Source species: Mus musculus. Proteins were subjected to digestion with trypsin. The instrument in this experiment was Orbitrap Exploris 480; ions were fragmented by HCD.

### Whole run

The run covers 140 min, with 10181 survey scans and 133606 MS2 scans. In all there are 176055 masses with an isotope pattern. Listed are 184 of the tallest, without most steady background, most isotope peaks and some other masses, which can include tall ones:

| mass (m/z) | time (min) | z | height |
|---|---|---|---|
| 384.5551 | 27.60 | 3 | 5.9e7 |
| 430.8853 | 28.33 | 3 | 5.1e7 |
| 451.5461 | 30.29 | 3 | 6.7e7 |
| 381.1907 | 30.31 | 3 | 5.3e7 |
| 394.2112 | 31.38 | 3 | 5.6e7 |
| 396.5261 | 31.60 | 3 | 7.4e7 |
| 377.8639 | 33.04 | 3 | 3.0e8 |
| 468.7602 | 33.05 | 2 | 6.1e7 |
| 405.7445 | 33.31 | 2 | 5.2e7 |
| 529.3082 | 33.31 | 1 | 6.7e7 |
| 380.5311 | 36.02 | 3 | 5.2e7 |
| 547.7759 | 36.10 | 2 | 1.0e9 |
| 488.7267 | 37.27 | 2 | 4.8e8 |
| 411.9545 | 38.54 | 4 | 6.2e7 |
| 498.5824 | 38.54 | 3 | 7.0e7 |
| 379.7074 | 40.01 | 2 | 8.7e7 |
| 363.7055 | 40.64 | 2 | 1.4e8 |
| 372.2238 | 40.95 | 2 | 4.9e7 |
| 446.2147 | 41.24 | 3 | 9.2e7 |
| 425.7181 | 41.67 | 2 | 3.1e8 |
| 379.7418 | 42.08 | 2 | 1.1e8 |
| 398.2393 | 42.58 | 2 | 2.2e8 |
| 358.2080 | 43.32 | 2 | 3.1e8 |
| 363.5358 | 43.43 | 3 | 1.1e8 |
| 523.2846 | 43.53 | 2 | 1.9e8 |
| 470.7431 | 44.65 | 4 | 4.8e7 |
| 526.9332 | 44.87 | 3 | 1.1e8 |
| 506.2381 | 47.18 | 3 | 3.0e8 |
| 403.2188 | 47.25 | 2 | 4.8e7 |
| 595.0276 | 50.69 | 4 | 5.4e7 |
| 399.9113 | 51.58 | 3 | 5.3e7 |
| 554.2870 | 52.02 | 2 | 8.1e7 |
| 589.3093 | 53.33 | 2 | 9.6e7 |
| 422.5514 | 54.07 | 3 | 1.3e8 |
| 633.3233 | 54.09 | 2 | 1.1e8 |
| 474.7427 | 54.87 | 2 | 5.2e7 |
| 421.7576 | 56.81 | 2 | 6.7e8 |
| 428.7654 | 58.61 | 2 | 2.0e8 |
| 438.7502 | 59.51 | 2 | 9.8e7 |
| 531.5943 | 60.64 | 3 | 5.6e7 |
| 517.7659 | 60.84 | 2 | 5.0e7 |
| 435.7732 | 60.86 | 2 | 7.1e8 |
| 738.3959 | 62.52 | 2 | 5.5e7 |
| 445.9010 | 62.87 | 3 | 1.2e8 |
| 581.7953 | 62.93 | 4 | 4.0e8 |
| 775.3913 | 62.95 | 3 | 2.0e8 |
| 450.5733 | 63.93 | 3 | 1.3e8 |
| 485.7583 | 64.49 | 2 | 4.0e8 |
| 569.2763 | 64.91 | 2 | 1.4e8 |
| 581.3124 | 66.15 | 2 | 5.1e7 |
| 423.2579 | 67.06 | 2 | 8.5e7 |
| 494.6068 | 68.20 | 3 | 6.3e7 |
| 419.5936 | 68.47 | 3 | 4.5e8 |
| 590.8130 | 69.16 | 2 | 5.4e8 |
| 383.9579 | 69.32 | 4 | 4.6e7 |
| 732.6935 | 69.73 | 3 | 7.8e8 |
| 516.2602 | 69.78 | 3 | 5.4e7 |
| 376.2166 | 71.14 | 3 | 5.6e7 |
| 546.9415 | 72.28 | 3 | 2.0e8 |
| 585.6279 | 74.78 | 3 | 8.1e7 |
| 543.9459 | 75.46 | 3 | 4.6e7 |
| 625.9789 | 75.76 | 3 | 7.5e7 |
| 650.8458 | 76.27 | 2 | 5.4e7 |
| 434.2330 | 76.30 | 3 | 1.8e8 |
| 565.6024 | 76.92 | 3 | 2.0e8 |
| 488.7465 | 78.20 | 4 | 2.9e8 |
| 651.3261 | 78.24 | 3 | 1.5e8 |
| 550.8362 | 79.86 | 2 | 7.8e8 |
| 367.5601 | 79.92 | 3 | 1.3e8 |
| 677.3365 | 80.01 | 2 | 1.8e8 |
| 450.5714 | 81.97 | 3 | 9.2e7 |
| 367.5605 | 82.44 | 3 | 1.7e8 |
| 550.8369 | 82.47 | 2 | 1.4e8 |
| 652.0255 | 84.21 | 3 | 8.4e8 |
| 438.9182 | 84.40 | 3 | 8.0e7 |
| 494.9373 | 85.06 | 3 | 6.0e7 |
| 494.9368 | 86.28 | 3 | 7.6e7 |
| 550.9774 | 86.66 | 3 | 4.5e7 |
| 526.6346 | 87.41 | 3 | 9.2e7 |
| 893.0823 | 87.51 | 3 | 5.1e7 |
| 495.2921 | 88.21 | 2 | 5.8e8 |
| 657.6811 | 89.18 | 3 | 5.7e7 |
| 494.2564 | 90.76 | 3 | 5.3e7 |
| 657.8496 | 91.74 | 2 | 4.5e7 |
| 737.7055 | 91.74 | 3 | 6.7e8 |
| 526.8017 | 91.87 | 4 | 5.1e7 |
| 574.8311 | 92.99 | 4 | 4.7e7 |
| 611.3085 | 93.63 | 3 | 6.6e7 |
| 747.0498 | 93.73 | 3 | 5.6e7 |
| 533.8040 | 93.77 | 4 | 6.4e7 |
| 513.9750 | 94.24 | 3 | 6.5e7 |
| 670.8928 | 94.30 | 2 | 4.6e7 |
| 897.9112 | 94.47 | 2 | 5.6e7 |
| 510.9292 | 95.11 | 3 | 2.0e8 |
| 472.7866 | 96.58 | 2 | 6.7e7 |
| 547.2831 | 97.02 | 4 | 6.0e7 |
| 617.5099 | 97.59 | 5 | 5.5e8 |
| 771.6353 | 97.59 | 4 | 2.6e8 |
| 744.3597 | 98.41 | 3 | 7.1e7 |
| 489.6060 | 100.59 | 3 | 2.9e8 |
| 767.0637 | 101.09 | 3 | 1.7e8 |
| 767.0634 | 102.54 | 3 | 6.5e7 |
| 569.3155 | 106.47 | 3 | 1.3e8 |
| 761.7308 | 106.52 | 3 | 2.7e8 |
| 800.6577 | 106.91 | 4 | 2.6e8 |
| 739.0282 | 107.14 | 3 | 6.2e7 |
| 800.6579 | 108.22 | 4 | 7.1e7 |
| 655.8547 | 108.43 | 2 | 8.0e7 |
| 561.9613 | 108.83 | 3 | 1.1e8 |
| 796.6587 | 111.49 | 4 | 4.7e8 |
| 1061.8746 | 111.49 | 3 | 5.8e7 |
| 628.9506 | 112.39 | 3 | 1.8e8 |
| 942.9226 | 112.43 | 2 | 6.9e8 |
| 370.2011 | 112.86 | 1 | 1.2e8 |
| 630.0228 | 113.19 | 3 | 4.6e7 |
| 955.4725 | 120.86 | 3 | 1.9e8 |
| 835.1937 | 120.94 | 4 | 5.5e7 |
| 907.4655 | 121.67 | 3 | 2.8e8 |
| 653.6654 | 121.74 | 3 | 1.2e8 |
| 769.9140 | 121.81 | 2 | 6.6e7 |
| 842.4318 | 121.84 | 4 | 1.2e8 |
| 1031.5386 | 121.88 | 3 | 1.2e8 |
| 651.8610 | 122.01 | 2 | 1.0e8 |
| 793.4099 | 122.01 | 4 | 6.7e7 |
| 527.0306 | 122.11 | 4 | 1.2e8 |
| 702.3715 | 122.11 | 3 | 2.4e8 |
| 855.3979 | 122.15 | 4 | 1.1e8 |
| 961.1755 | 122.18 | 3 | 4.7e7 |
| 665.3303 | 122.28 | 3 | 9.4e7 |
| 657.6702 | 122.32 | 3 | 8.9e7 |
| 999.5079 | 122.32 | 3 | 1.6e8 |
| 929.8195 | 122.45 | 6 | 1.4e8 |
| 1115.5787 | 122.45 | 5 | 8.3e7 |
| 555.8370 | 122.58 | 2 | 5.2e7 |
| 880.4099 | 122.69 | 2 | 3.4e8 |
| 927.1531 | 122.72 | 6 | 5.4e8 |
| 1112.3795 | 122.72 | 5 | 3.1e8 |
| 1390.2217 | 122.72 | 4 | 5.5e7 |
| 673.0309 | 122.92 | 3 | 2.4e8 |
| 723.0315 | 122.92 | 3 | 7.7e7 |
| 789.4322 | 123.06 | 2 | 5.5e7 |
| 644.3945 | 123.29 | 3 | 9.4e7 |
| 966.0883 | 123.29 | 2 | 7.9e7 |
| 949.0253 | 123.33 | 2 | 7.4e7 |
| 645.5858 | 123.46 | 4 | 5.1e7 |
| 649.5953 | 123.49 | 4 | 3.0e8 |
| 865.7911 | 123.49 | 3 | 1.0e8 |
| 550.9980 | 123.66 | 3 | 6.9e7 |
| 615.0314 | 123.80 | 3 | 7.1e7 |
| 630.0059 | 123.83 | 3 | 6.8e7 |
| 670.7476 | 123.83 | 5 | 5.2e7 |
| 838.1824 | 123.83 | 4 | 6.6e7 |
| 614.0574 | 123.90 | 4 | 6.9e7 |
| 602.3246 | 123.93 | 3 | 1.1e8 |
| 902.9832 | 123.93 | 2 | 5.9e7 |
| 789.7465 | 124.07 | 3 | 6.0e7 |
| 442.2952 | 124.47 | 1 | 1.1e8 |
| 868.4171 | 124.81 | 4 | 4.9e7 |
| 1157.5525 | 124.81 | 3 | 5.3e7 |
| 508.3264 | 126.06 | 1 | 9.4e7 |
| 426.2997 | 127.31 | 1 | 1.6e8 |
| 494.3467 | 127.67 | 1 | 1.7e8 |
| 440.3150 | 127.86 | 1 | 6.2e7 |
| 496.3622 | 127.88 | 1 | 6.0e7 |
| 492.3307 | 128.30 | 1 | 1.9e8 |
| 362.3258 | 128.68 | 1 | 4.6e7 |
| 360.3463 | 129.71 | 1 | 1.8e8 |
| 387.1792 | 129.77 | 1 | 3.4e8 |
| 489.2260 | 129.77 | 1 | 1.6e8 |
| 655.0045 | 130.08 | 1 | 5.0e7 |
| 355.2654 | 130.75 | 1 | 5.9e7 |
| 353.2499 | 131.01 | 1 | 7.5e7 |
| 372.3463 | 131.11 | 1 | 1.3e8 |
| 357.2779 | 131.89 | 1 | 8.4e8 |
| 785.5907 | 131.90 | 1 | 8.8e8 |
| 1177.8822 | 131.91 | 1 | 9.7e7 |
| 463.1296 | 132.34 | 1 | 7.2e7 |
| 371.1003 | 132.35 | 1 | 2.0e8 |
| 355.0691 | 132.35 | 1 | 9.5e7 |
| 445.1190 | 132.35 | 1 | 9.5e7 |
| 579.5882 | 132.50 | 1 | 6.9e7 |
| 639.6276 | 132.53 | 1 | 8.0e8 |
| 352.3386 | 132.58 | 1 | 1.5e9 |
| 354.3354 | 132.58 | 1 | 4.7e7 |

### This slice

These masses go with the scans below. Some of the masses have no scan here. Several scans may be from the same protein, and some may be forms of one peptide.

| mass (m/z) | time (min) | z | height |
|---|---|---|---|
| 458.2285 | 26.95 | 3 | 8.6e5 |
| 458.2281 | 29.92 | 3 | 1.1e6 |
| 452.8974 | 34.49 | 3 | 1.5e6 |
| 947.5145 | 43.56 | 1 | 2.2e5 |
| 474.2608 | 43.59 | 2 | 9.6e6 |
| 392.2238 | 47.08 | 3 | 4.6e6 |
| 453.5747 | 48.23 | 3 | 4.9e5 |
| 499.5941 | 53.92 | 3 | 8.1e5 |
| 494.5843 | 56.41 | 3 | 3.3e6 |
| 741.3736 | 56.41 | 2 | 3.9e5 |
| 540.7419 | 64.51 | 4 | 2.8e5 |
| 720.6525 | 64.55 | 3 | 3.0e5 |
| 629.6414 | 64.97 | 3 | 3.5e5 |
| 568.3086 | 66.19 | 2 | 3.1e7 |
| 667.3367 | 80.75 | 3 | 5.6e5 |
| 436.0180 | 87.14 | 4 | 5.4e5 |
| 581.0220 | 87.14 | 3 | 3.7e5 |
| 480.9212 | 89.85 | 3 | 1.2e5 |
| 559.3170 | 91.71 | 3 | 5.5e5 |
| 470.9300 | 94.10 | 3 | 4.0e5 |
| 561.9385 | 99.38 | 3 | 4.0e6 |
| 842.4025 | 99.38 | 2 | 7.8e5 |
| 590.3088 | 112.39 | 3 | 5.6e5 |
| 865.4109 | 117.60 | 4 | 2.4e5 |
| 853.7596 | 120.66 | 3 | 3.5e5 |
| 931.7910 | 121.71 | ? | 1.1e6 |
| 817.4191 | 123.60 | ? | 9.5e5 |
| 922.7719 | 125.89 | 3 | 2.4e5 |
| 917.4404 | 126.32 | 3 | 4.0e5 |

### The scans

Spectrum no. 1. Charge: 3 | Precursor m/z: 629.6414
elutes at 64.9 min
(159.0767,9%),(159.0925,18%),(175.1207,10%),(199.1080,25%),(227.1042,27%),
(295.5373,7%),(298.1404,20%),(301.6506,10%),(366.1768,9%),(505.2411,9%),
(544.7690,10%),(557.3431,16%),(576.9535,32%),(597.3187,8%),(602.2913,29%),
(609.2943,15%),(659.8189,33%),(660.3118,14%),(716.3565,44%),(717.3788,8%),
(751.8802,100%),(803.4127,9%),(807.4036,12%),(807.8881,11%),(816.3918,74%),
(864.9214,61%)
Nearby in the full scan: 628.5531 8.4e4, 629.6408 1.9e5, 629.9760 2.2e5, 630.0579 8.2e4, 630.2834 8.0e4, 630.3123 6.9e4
Matched peaks: b2 at 159.08, y1 at 175.12, internal PE-28 at 199.11, internal PE at 227.10, internal APE at 298.14, y8^2 at 544.77, y14^3 at 576.95, y9^2 at 609.29, y10^2 at 659.82, y11^2 at 716.36, y12^2 at 751.88, y13-18^2 at 807.40, y13-17^2 at 807.89, y13^2 at 816.39, y14^2 at 864.92
Rank 1: SAPEALTEEEQEELRR (0.99)

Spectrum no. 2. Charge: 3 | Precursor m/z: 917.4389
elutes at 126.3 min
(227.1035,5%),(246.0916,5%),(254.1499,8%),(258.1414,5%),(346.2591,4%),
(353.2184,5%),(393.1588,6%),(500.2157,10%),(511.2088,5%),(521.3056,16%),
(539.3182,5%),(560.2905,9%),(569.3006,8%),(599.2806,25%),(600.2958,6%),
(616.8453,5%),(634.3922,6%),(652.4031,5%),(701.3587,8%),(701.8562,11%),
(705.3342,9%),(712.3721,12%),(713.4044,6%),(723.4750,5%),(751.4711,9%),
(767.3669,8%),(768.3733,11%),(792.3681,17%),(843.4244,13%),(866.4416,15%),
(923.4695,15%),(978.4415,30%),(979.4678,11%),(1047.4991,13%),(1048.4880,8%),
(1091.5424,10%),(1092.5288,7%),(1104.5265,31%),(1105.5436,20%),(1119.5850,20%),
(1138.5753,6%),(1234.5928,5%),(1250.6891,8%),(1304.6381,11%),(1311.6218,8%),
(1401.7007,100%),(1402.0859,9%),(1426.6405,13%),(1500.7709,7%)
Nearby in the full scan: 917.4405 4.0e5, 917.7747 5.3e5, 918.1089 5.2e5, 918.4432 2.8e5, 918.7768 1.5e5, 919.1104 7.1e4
Matched peaks: b2 at 246.09, b3 at 393.16, y5 at 705.33, b6 at 768.37, y6 at 792.37, y7 at 978.44, y8 at 1091.54, y10 at 1311.62, y11 at 1426.64
Rank 1: MNFYVLPVFNVDGYIWSWTQDR (0.90)

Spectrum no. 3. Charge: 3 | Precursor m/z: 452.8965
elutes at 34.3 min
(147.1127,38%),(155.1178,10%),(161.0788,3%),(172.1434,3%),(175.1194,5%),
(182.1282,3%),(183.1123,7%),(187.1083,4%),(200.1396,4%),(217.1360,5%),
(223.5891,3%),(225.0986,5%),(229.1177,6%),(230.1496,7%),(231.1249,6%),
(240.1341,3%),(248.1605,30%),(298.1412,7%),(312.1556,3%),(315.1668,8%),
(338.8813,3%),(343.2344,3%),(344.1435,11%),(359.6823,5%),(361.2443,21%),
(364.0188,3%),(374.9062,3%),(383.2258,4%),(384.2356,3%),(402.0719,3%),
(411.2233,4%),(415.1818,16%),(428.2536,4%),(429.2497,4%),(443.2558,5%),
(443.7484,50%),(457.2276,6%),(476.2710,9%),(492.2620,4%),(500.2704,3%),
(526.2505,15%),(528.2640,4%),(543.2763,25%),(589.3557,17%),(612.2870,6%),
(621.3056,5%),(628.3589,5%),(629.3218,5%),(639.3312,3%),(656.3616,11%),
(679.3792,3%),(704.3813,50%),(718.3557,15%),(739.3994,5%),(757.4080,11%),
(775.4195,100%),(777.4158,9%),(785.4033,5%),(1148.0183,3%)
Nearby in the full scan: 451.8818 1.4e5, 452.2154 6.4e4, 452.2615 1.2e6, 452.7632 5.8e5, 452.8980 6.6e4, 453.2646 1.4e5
Matched peaks: y1 at 175.12, a2 at 217.14, y6^2 at 359.68, y4 at 492.26, y5 at 621.31, b5 at 639.33, y6 at 718.36
Rank 1: MLEKHPEMVSR (0.90)

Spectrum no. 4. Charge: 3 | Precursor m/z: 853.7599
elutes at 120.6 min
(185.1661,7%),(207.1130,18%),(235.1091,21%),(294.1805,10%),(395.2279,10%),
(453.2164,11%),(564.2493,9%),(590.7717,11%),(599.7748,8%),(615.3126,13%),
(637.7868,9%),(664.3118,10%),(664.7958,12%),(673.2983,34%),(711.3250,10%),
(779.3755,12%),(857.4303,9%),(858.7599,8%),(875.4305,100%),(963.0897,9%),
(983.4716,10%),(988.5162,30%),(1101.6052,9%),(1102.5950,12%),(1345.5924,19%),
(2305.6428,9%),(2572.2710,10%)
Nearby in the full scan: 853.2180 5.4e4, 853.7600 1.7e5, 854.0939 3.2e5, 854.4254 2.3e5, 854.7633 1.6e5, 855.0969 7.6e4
Matched peaks: a2 at 207.11, b2 at 235.11, y2 at 294.18, y3 at 395.23, b10-18^2 at 590.77, b10^2 at 599.77, y5 at 615.31, b11-17^2 at 664.80, b11^2 at 673.30, y7-18 at 857.43, y7 at 875.43, b8 at 983.47, y8 at 988.52, y9 at 1101.61, b11 at 1345.59
Rank 1: AYITFHSYSQM[Oxidation]LLIPYGYTFK (0.99)

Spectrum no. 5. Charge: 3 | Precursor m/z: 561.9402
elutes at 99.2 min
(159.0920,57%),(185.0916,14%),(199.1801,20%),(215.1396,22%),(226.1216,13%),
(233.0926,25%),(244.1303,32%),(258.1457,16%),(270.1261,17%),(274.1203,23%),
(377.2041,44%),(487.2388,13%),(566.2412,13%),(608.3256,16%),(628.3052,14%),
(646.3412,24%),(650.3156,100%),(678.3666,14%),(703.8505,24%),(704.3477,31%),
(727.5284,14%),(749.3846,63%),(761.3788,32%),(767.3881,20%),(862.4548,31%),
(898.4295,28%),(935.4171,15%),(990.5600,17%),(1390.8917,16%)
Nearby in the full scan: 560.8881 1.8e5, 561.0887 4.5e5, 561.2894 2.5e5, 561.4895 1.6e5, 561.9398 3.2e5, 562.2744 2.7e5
Matched peaks: W immonium at 159.09, internal DK at 244.13, y2-18 at 258.15, internal SW at 274.12, y3 at 377.20, y10^2 at 646.34, y5 at 650.32, y11^2 at 703.85, y11^2 iso1 at 704.35, y6 at 749.38, y7 at 862.45, b7 at 935.42, y8 at 990.56
Rank 1: YNDWDKIVSWTEK (0.99)

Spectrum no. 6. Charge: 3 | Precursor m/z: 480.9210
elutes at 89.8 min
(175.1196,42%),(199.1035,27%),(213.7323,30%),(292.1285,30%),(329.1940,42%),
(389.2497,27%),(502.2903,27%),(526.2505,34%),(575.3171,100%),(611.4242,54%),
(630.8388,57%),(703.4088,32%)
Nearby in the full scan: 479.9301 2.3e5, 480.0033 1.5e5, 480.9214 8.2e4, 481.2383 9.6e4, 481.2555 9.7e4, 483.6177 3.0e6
Matched peaks: y1 at 175.12, b2 at 292.13, y3 at 389.25, y5 at 575.32, y6 at 703.41
Rank 1: YQLADFKDALTR (0.90)

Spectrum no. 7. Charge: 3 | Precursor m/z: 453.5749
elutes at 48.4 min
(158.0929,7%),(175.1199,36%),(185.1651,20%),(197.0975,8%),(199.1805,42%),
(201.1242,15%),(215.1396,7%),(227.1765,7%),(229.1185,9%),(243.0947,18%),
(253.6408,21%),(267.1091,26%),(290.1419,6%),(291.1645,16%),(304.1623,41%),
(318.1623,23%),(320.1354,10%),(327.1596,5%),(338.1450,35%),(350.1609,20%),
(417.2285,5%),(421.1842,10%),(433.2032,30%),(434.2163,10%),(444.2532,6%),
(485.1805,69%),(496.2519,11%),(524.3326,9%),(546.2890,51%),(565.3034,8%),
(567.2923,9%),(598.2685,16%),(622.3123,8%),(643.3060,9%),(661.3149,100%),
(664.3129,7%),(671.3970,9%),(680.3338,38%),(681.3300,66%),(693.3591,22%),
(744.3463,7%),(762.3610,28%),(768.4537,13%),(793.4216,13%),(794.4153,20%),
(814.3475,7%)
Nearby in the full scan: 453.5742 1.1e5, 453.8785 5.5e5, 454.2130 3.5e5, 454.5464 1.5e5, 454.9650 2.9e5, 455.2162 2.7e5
Matched peaks: y1-17 at 158.09, y1 at 175.12, y2 at 304.16, y3 at 433.20, y4 at 546.29, y5-18 at 643.31, y5 at 661.31
Rank 1: LRPLMSDLEER (0.90)

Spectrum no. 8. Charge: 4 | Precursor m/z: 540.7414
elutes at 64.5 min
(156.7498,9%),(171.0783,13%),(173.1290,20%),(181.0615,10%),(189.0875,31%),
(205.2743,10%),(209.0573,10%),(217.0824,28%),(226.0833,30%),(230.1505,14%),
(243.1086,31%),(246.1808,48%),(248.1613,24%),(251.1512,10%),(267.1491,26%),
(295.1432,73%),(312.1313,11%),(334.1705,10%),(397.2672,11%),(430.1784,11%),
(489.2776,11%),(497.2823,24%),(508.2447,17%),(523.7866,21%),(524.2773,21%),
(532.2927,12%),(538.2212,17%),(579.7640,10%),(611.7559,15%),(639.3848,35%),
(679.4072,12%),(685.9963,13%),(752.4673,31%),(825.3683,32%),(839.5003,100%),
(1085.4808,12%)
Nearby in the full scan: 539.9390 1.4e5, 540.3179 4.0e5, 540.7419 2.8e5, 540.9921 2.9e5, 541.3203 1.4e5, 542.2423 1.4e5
Matched peaks: a2 at 189.09, b2 at 217.08, y2-18 at 230.15, y2 at 248.16, y4 at 508.24, b9^2 at 538.22, b10^2 at 611.76, y7 at 825.37
Rank 1: SEEDGKEYHFISTEEMTK (0.90)

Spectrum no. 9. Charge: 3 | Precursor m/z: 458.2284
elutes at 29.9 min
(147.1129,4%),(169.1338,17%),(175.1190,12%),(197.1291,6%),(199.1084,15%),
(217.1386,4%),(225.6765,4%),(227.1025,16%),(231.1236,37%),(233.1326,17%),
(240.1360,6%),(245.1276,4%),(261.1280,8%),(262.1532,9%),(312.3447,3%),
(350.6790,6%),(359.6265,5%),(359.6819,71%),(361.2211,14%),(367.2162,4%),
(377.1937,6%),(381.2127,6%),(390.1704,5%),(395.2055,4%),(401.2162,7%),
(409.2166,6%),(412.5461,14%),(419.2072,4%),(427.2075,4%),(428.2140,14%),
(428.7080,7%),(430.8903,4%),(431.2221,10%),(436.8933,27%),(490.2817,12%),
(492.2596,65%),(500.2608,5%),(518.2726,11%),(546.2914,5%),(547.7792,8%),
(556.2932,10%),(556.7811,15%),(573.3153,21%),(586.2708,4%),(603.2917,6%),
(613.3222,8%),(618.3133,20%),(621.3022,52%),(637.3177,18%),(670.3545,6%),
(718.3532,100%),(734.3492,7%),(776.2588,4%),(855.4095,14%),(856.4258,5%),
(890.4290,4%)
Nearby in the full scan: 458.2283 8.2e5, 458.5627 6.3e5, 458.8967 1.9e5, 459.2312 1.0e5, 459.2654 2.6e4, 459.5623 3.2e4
Relative to scan 3, this peptide measures about 16.00 Da heavier. Recurring here: scan 3's y1, y4, y5, y6 and y6^2.
Matched peaks: y1 at 175.12, b2-64 at 197.13, internal PE-28 at 199.11, internal PE at 227.10, a2 at 233.13, y2-17 at 245.13, b2 at 261.13, y2 at 262.15, y6-18^2 at 350.68, y6^2 at 359.68, y3 at 361.22, internal EKH-18 at 377.19, b3 at 390.17, internal EKH at 395.21, y10^3 at 409.22, y7-18^2 at 419.21, y7^2 at 428.21, precursor-64^3 at 436.89, y4 at 492.26, b4-18 at 500.26, b4 at 518.27, y9-18^2 at 547.78, y9^2 at 556.78, y5-18 at 603.29, y10^2 at 613.32, y5 at 621.30, b5-18 at 637.32, y6 at 718.35, y7 at 855.41
Rank 1: M[Oxidation]LEKHPEMVSR (0.99)

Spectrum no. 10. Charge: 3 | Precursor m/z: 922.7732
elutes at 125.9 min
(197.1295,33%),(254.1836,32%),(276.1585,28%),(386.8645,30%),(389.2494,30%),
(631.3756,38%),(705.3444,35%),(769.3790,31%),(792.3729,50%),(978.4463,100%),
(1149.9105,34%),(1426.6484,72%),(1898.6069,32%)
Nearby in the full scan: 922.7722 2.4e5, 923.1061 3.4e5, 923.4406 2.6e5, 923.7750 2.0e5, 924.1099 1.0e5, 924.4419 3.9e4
Against scan 2, this peptide measures about 16.00 Da heavier. The peaks in common include that scan's y5, y6, y7 and y11.
Matched peaks: internal PV at 197.13, y5 at 705.34, y6 at 792.37, y7 at 978.45, y11 at 1426.65
Rank 1: M[Oxidation]NFYVLPVFNVDGYIWSWTQDR (0.60)

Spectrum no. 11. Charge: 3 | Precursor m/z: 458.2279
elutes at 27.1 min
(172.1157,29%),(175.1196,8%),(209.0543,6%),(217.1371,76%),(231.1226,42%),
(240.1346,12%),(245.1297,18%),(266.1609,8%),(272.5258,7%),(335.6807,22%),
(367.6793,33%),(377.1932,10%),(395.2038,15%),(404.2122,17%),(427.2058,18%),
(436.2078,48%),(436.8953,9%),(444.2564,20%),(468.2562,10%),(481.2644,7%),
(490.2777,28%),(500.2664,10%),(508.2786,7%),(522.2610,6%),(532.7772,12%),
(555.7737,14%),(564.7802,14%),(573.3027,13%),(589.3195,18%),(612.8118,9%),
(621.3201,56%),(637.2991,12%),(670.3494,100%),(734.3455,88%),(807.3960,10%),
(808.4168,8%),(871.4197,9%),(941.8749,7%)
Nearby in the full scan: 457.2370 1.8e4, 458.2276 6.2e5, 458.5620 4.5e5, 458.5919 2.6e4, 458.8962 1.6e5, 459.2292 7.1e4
Relative to scan 3, this peptide measures about 15.99 Da heavier. The peaks in common include scan 3's y1. Shifted by that mass, divided by the ion's charge: scan 3's y5 to 637.30, y6 to 734.35, y6^2 to 367.68.
Matched peaks: y1 at 175.12, a2 at 217.14, b2 at 245.13, internal KH at 266.16, y6-64^2 at 335.68, y6^2 at 367.68, internal EKH-18 at 377.19, internal EKH at 395.20, y7-64^2 at 404.21, y7-18^2 at 427.21, y7^2 at 436.21, precursor-64^3 at 436.90, y4-64 at 444.26, y9-64^2 at 532.78, y9-18^2 at 555.77, y9^2 at 564.78, y5-64 at 573.30, y10-64^2 at 589.32, y10-17^2 at 612.81, y10^2 at 621.32, y5 at 637.30, y6-64 at 670.35, y6 at 734.35, y7 at 871.42
Rank 1: MLEKHPEM[Oxidation]VSR (0.99)

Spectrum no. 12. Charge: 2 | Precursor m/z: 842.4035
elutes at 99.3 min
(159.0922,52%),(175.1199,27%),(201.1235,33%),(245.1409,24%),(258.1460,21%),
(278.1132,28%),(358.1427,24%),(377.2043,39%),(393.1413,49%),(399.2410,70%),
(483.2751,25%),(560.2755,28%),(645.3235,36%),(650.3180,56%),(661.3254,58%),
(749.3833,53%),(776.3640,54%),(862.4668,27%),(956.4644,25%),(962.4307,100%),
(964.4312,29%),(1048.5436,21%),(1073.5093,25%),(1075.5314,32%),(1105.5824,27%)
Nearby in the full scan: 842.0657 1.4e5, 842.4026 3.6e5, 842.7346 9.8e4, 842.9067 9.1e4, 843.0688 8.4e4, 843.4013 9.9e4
Same neutral mass as scan 5, in a different charge state and at about the same time. Recurring here: scan 5's y3, y5, y6 and y7.
Matched peaks: W immonium at 159.09, y2-18 at 258.15, b2 at 278.11, y3 at 377.20, b3 at 393.14, y5 at 650.32, y6 at 749.38, y7 at 862.47, y9 at 1105.58
Rank 1: YNDWDKIVSWTEK (0.99)

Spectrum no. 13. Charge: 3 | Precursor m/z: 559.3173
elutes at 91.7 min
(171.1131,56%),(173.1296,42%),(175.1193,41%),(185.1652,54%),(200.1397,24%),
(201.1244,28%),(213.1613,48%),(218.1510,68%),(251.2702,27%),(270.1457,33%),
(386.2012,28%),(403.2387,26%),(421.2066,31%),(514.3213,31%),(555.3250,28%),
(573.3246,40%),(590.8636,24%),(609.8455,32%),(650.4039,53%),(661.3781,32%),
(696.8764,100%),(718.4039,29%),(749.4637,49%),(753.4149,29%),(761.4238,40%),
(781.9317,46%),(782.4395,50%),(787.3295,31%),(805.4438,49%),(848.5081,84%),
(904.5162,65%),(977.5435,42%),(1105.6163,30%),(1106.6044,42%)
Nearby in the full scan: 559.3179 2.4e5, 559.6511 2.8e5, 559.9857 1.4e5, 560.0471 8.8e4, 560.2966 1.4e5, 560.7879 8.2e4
Matched peaks: b2 at 171.11, y2-18 at 200.14, y2-17 at 201.12, y2 at 218.15, y5 at 573.32, y10^2 at 609.85, y12^2 at 696.88, y13^2 at 753.41, y14^2 at 781.93, y14^2 iso1 at 782.44, y7 at 848.51, y8 at 977.54, y9 at 1105.62
Rank 1: LGISSLQEFKQNIAK (0.99)

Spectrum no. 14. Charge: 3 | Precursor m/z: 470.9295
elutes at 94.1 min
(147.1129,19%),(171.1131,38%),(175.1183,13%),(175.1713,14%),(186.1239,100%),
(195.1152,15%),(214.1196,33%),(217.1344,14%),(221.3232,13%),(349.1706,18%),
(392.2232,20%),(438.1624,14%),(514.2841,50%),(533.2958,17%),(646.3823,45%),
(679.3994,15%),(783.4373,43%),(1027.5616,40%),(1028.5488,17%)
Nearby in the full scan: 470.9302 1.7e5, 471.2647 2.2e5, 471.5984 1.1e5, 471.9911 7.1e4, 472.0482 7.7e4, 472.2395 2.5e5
Matched peaks: y1 at 147.11, b2 at 171.11, internal VN-28 at 186.12, internal VN at 214.12, y3 at 349.17, y7^2 at 392.22, y9^2 at 514.28, y5 at 533.30, y6 at 646.38, internal PFHLAL at 679.40, y7 at 783.44, y9 at 1027.56
Rank 1: AVNVPFHLALSDK (0.99)

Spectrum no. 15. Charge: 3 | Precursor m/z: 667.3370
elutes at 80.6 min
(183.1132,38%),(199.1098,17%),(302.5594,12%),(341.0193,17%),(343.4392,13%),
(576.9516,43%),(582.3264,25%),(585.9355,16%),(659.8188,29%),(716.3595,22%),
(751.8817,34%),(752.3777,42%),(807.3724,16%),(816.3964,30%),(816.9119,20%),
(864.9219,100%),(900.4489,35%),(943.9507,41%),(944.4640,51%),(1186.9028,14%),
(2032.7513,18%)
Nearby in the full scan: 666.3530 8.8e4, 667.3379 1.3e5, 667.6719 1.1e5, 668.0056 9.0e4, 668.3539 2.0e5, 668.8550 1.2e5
Relative to scan 1, this peptide measures about 113.09 Da heavier. Shared peaks include that scan's y10^2, y11^2, y12^2, y13^2, y14^2 and y14^3.
Matched peaks: b2-18 at 183.11, y14^3 at 576.95, y10^2 at 659.82, y11^2 at 716.36, y12^2 at 751.88, y12^2 iso1 at 752.38, y13^2 at 816.40, y14^2 at 864.92, y15^2 at 900.45, y16^2 at 943.95
Rank 1: LSAPEALTEEEQEELRR (0.90)

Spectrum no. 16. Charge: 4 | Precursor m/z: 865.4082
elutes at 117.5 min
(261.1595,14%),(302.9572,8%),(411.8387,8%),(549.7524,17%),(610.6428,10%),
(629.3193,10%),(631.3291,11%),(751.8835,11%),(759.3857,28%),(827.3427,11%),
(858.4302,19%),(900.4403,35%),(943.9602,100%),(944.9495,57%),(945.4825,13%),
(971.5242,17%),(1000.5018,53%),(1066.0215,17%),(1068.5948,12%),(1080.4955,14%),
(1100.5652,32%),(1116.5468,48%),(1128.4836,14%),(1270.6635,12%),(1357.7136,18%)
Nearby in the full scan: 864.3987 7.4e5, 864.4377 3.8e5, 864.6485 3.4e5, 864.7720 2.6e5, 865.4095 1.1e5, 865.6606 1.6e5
Against scan 15, the neutral mass is about 1458.61 Da heavier. The peaks in common include scan 15's y12^2, y15^2 and y16^2.
Matched peaks: y12^2 at 751.88, y15^2 at 900.44, y16^2 at 943.96, y17^2 at 1000.50, y18^2 at 1066.02, y19^2 at 1116.55
Rank 1: TEPVAEEGEDAVTMLSAPEALTEEEQEELRR (0.60)

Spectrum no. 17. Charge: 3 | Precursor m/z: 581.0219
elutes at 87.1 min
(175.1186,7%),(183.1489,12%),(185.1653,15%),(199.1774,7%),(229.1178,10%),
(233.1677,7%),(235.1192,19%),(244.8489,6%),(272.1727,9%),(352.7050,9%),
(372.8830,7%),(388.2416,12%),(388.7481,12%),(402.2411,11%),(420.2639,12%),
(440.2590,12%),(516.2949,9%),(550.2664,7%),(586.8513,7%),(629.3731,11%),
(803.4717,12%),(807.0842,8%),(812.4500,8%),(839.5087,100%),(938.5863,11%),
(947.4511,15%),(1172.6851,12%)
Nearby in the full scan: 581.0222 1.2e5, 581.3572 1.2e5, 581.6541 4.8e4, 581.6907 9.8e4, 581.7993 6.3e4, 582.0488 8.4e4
Matched peaks: y1 at 175.12, internal EV at 229.12, internal PH at 235.12, b7^2 at 402.24, y7^2 at 420.26, y10^2 at 586.85, y5 at 629.37, b7 at 803.47, y7 at 839.51, y8 at 938.59, y10 at 1172.69
Rank 1: VKEVLPHVPLNVIQR (0.90)

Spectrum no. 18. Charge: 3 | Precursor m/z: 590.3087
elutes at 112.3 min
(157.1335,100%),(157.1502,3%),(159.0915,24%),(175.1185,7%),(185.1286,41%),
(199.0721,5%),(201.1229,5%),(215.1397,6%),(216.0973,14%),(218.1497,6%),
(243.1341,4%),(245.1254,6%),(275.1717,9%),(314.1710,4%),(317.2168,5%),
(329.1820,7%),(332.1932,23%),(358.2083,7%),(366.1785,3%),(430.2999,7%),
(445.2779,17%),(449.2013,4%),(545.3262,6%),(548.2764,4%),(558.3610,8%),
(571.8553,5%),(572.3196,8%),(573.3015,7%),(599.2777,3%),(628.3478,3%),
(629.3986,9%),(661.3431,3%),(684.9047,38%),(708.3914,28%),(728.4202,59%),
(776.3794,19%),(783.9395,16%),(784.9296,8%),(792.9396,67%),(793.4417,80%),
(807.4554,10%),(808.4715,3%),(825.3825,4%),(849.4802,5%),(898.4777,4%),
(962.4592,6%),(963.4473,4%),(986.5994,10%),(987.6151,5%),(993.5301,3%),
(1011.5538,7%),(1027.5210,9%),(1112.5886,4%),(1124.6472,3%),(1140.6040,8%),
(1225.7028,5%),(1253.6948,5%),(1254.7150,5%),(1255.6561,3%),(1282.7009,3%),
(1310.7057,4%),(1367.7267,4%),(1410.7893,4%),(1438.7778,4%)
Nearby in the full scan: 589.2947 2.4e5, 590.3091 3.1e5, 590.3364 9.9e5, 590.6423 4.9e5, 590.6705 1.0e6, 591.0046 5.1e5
Matched peaks: b3^2 at 159.09, y3 at 317.22, y4 at 430.30, y5 at 545.33, b6 at 548.28, b7 at 661.34, y6 at 708.39, b8 at 776.38, y7 at 807.46, b9 at 962.46, y8 at 993.53
Rank 1: KTSGSSLDWVYDLGIK (0.90)

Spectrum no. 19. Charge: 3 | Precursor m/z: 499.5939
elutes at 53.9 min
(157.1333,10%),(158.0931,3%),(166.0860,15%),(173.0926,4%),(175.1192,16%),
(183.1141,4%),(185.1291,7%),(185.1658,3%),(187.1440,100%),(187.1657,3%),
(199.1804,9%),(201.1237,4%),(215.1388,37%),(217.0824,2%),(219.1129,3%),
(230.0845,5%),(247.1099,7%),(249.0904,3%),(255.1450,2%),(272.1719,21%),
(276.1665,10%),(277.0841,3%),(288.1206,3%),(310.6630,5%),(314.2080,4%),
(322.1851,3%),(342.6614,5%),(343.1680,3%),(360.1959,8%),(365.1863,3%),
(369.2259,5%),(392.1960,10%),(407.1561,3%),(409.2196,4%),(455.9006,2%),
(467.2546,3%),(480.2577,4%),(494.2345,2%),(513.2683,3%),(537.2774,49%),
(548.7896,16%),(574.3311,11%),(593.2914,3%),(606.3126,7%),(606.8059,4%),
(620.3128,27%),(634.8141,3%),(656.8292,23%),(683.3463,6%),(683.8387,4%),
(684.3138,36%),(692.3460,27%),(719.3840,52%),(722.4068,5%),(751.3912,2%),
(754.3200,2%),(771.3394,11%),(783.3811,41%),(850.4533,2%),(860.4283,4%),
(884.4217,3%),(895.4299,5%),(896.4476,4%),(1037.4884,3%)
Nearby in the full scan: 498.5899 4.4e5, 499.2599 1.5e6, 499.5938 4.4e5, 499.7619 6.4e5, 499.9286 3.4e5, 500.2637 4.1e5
Matched peaks: a2 at 157.13, y1-17 at 158.09, y1 at 175.12, b2 at 185.13, y2 at 276.17, y8^2 at 513.27, y9^2 at 548.79, y10^2 at 606.31, y11^2 at 656.83, y12-18^2 at 683.35, y12-17^2 at 683.84, y12^2 at 692.35, y7-17 at 895.43
Rank 1: IATDALSTRYETR (0.99)

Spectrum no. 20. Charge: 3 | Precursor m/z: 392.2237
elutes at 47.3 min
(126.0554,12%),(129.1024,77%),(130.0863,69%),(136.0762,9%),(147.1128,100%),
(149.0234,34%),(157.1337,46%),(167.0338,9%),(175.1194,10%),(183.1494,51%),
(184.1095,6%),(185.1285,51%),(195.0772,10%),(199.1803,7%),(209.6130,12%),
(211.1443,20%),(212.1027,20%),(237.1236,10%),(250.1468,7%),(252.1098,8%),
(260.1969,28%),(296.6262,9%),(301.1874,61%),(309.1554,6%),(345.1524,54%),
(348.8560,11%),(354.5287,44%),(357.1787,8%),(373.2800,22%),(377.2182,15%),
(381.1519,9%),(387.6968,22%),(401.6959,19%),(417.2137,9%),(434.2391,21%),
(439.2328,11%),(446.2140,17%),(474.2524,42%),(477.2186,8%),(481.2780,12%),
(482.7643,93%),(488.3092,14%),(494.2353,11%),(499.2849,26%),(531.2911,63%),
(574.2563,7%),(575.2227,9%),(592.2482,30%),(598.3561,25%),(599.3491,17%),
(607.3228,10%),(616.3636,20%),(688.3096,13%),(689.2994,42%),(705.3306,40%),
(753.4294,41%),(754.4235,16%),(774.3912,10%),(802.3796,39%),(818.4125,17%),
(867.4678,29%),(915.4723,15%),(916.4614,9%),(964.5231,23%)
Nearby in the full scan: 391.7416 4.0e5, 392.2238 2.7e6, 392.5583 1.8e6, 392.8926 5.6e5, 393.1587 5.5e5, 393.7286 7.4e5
Matched peaks: y1-18 at 129.10, y1-17 at 130.09, y1 at 147.11, a2 at 183.15, internal PN-28 at 184.11, b2 at 211.14, internal PN at 212.10, internal NH at 252.11, y2 at 260.20, internal PPN at 309.16, y9^3 at 354.53, internal QDL at 357.18, y3 at 373.28, y6^2 at 377.22, internal HQD at 381.15, b7^2 at 401.70, y7^2 at 434.24, internal PPNH at 446.21, y8-17^2 at 474.25, internal PNHQ at 477.22, y8^2 at 482.76, y4 at 488.31, internal HQDL at 494.24, y9^2 at 531.29, internal PNHQD at 592.25, y5-18 at 598.36, y5 at 616.36, internal PPNHQD at 689.30, internal PNHQDL at 705.33, y6 at 753.43, a7 at 774.39, b7 at 802.38, y7 at 867.47, b8 at 915.47, y8 at 964.52
Rank 1: LPPNHQDLLK (0.99)

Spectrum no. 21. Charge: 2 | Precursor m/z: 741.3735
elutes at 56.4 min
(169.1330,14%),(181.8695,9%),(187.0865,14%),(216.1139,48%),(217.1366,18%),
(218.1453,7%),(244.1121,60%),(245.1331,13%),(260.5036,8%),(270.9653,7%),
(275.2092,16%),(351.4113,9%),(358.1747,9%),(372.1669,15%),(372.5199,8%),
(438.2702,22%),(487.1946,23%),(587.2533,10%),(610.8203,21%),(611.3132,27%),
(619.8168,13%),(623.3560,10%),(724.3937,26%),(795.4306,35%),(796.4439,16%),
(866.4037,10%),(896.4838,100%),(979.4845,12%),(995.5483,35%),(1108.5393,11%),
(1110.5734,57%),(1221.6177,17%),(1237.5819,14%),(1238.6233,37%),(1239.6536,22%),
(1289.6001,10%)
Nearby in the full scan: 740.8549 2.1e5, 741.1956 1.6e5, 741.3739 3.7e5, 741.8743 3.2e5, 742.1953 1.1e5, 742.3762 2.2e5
Matched peaks: a2 at 216.11, b2 at 244.11, y2 at 275.21, b3 at 372.17, y3 at 438.27, b4 at 487.19, y11-18^2 at 610.82, y11-17^2 at 611.31, y11^2 at 619.82, y5 at 623.36, y6 at 724.39, y7 at 795.43, y8 at 896.48, y9 at 995.55, y10 at 1110.57, y11-17 at 1221.62, y11 at 1238.62
Rank 1: GWQDVTATNAYKK (0.99)

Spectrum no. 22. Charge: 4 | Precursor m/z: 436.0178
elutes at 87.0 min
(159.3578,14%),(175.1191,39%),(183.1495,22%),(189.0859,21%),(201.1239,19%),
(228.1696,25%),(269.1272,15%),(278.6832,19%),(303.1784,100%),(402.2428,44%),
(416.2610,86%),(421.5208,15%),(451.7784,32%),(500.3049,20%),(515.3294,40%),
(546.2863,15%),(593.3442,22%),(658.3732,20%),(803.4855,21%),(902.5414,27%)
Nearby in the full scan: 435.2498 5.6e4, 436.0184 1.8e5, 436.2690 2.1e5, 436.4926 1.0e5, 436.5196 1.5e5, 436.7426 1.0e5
Same neutral mass as scan 17, at another charge and at about the same time. Shared peaks include scan 17's b7, b7^2 and y1.
Matched peaks: y1 at 175.12, b2 at 228.17, y2 at 303.18, b7^2 at 402.24, y3 at 416.26, b8^2 at 451.78, b9^2 at 500.30, y4 at 515.33, b7 at 803.49, b8 at 902.54
Rank 1: VKEVLPHVPLNVIQR (0.99)

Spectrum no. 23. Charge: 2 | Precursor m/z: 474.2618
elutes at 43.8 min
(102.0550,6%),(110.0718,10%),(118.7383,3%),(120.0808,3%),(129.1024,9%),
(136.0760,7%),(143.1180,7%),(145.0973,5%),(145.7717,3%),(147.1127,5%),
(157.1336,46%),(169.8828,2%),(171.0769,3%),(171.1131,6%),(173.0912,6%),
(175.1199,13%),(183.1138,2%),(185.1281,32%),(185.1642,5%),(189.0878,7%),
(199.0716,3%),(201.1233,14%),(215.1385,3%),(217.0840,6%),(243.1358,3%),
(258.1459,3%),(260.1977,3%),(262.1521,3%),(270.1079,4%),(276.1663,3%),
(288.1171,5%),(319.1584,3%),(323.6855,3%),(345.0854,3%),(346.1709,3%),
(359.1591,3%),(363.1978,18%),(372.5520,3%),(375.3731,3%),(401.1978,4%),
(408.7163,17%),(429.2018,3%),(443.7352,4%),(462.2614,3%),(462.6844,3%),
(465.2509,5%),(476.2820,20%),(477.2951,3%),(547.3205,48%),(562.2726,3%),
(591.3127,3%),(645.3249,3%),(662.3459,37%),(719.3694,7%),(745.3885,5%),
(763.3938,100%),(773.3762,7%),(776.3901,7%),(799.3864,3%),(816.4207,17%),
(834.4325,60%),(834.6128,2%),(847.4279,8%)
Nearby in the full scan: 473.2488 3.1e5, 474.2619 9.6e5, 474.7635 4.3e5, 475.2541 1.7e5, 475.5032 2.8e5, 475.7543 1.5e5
Relative to scan 19, the neutral mass is about 549.25 Da lighter. The peaks in common include that scan's b2, y1 and y2.
Matched peaks: internal AT-28 at 145.10, a2 at 157.13, internal ST-18 at 171.08, internal AT at 173.09, y1 at 175.12, internal LS-18 at 183.11, b2 at 185.13, internal ST at 189.09, internal LS at 201.12, internal ATD-18 at 270.11, y2 at 276.17, internal ATD at 288.12, y3-17 at 346.17, y3 at 363.20, y8-18^2 at 408.72, precursor-18^2 at 465.25, y4 at 476.28, y5 at 547.32, y6-17 at 645.32, y6 at 662.35, y7-18 at 745.39, y7 at 763.39, y8-18 at 816.42, y8 at 834.43
Rank 1: IATDALSTR (0.99)

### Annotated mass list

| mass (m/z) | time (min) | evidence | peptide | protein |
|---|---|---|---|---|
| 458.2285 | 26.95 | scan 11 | MLEKHPEM[Oxidation]VSR | Cpa3 |
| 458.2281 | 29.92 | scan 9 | M[Oxidation]LEKHPEMVSR | Cpa3 |
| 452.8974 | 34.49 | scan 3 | MLEKHPEMVSR | Cpa3 |
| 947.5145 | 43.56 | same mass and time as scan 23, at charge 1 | IATDALSTR | Cpa3 |
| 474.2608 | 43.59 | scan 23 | IATDALSTR | Cpa3 |
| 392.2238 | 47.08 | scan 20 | LPPNHQDLLK | Cpa3 |
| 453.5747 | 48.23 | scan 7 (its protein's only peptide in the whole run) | LRPLMSDLEER | Lamc2 (rests on one peptide) |
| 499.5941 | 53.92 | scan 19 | IATDALSTRYETR | Cpa3 |
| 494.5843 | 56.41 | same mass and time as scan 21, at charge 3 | GWQDVTATNAYKK | Tpd52 |
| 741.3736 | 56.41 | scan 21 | GWQDVTATNAYKK | Tpd52 |
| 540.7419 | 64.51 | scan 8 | SEEDGKEYHFISTEEMTK | Mpp1 |
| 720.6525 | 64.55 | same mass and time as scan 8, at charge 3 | SEEDGKEYHFISTEEMTK | Mpp1 |
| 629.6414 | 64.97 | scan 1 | SAPEALTEEEQEELRR | Tpd52 |
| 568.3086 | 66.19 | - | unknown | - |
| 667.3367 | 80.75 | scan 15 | LSAPEALTEEEQEELRR | Tpd52 |
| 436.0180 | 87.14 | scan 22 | VKEVLPHVPLNVIQR | Aup1 |
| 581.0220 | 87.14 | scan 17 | VKEVLPHVPLNVIQR | Aup1 |
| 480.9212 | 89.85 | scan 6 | YQLADFKDALTR | Rnaset2b |
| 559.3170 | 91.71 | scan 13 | LGISSLQEFKQNIAK | Tpd52 |
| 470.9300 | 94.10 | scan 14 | AVNVPFHLALSDK | Rab3gap2 |
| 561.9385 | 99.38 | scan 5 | YNDWDKIVSWTEK | Cpa3 |
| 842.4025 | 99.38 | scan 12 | YNDWDKIVSWTEK | Cpa3 |
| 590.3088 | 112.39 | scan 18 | KTSGSSLDWVYDLGIK | Cpa3 |
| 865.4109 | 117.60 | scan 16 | TEPVAEEGEDAVTMLSAPEALTEEEQEELRR (uncertain) | Tpd52, if the peptide is right |
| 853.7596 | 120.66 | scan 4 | AYITFHSYSQM[Oxidation]LLIPYGYTFK | Cpa3 |
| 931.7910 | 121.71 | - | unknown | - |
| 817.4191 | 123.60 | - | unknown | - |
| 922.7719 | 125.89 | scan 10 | M[Oxidation]NFYVLPVFNVDGYIWSWTQDR (uncertain) | Cpa3, if the peptide is right |
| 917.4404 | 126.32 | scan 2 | MNFYVLPVFNVDGYIWSWTQDR | Cpa3 |

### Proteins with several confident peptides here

- Scans 1, 13, 15 and 21: 4 peptides of Tumor protein D52 (Tpd52, Q62393). These scans cover residues 64-80 and 110-137 of its 224 residues. Scan 16 may belong here too.
- Scans 2, 3, 4, 5, 9, 11, 12, 18, 19, 20 and 23: 8 peptides of Mast cell carboxypeptidase A (Cpa3, P15089). These scans cover residues 119-142, 210-231, 299-329, 333-345 and 357-372 of its 417 residues. Scan 10 may belong here too.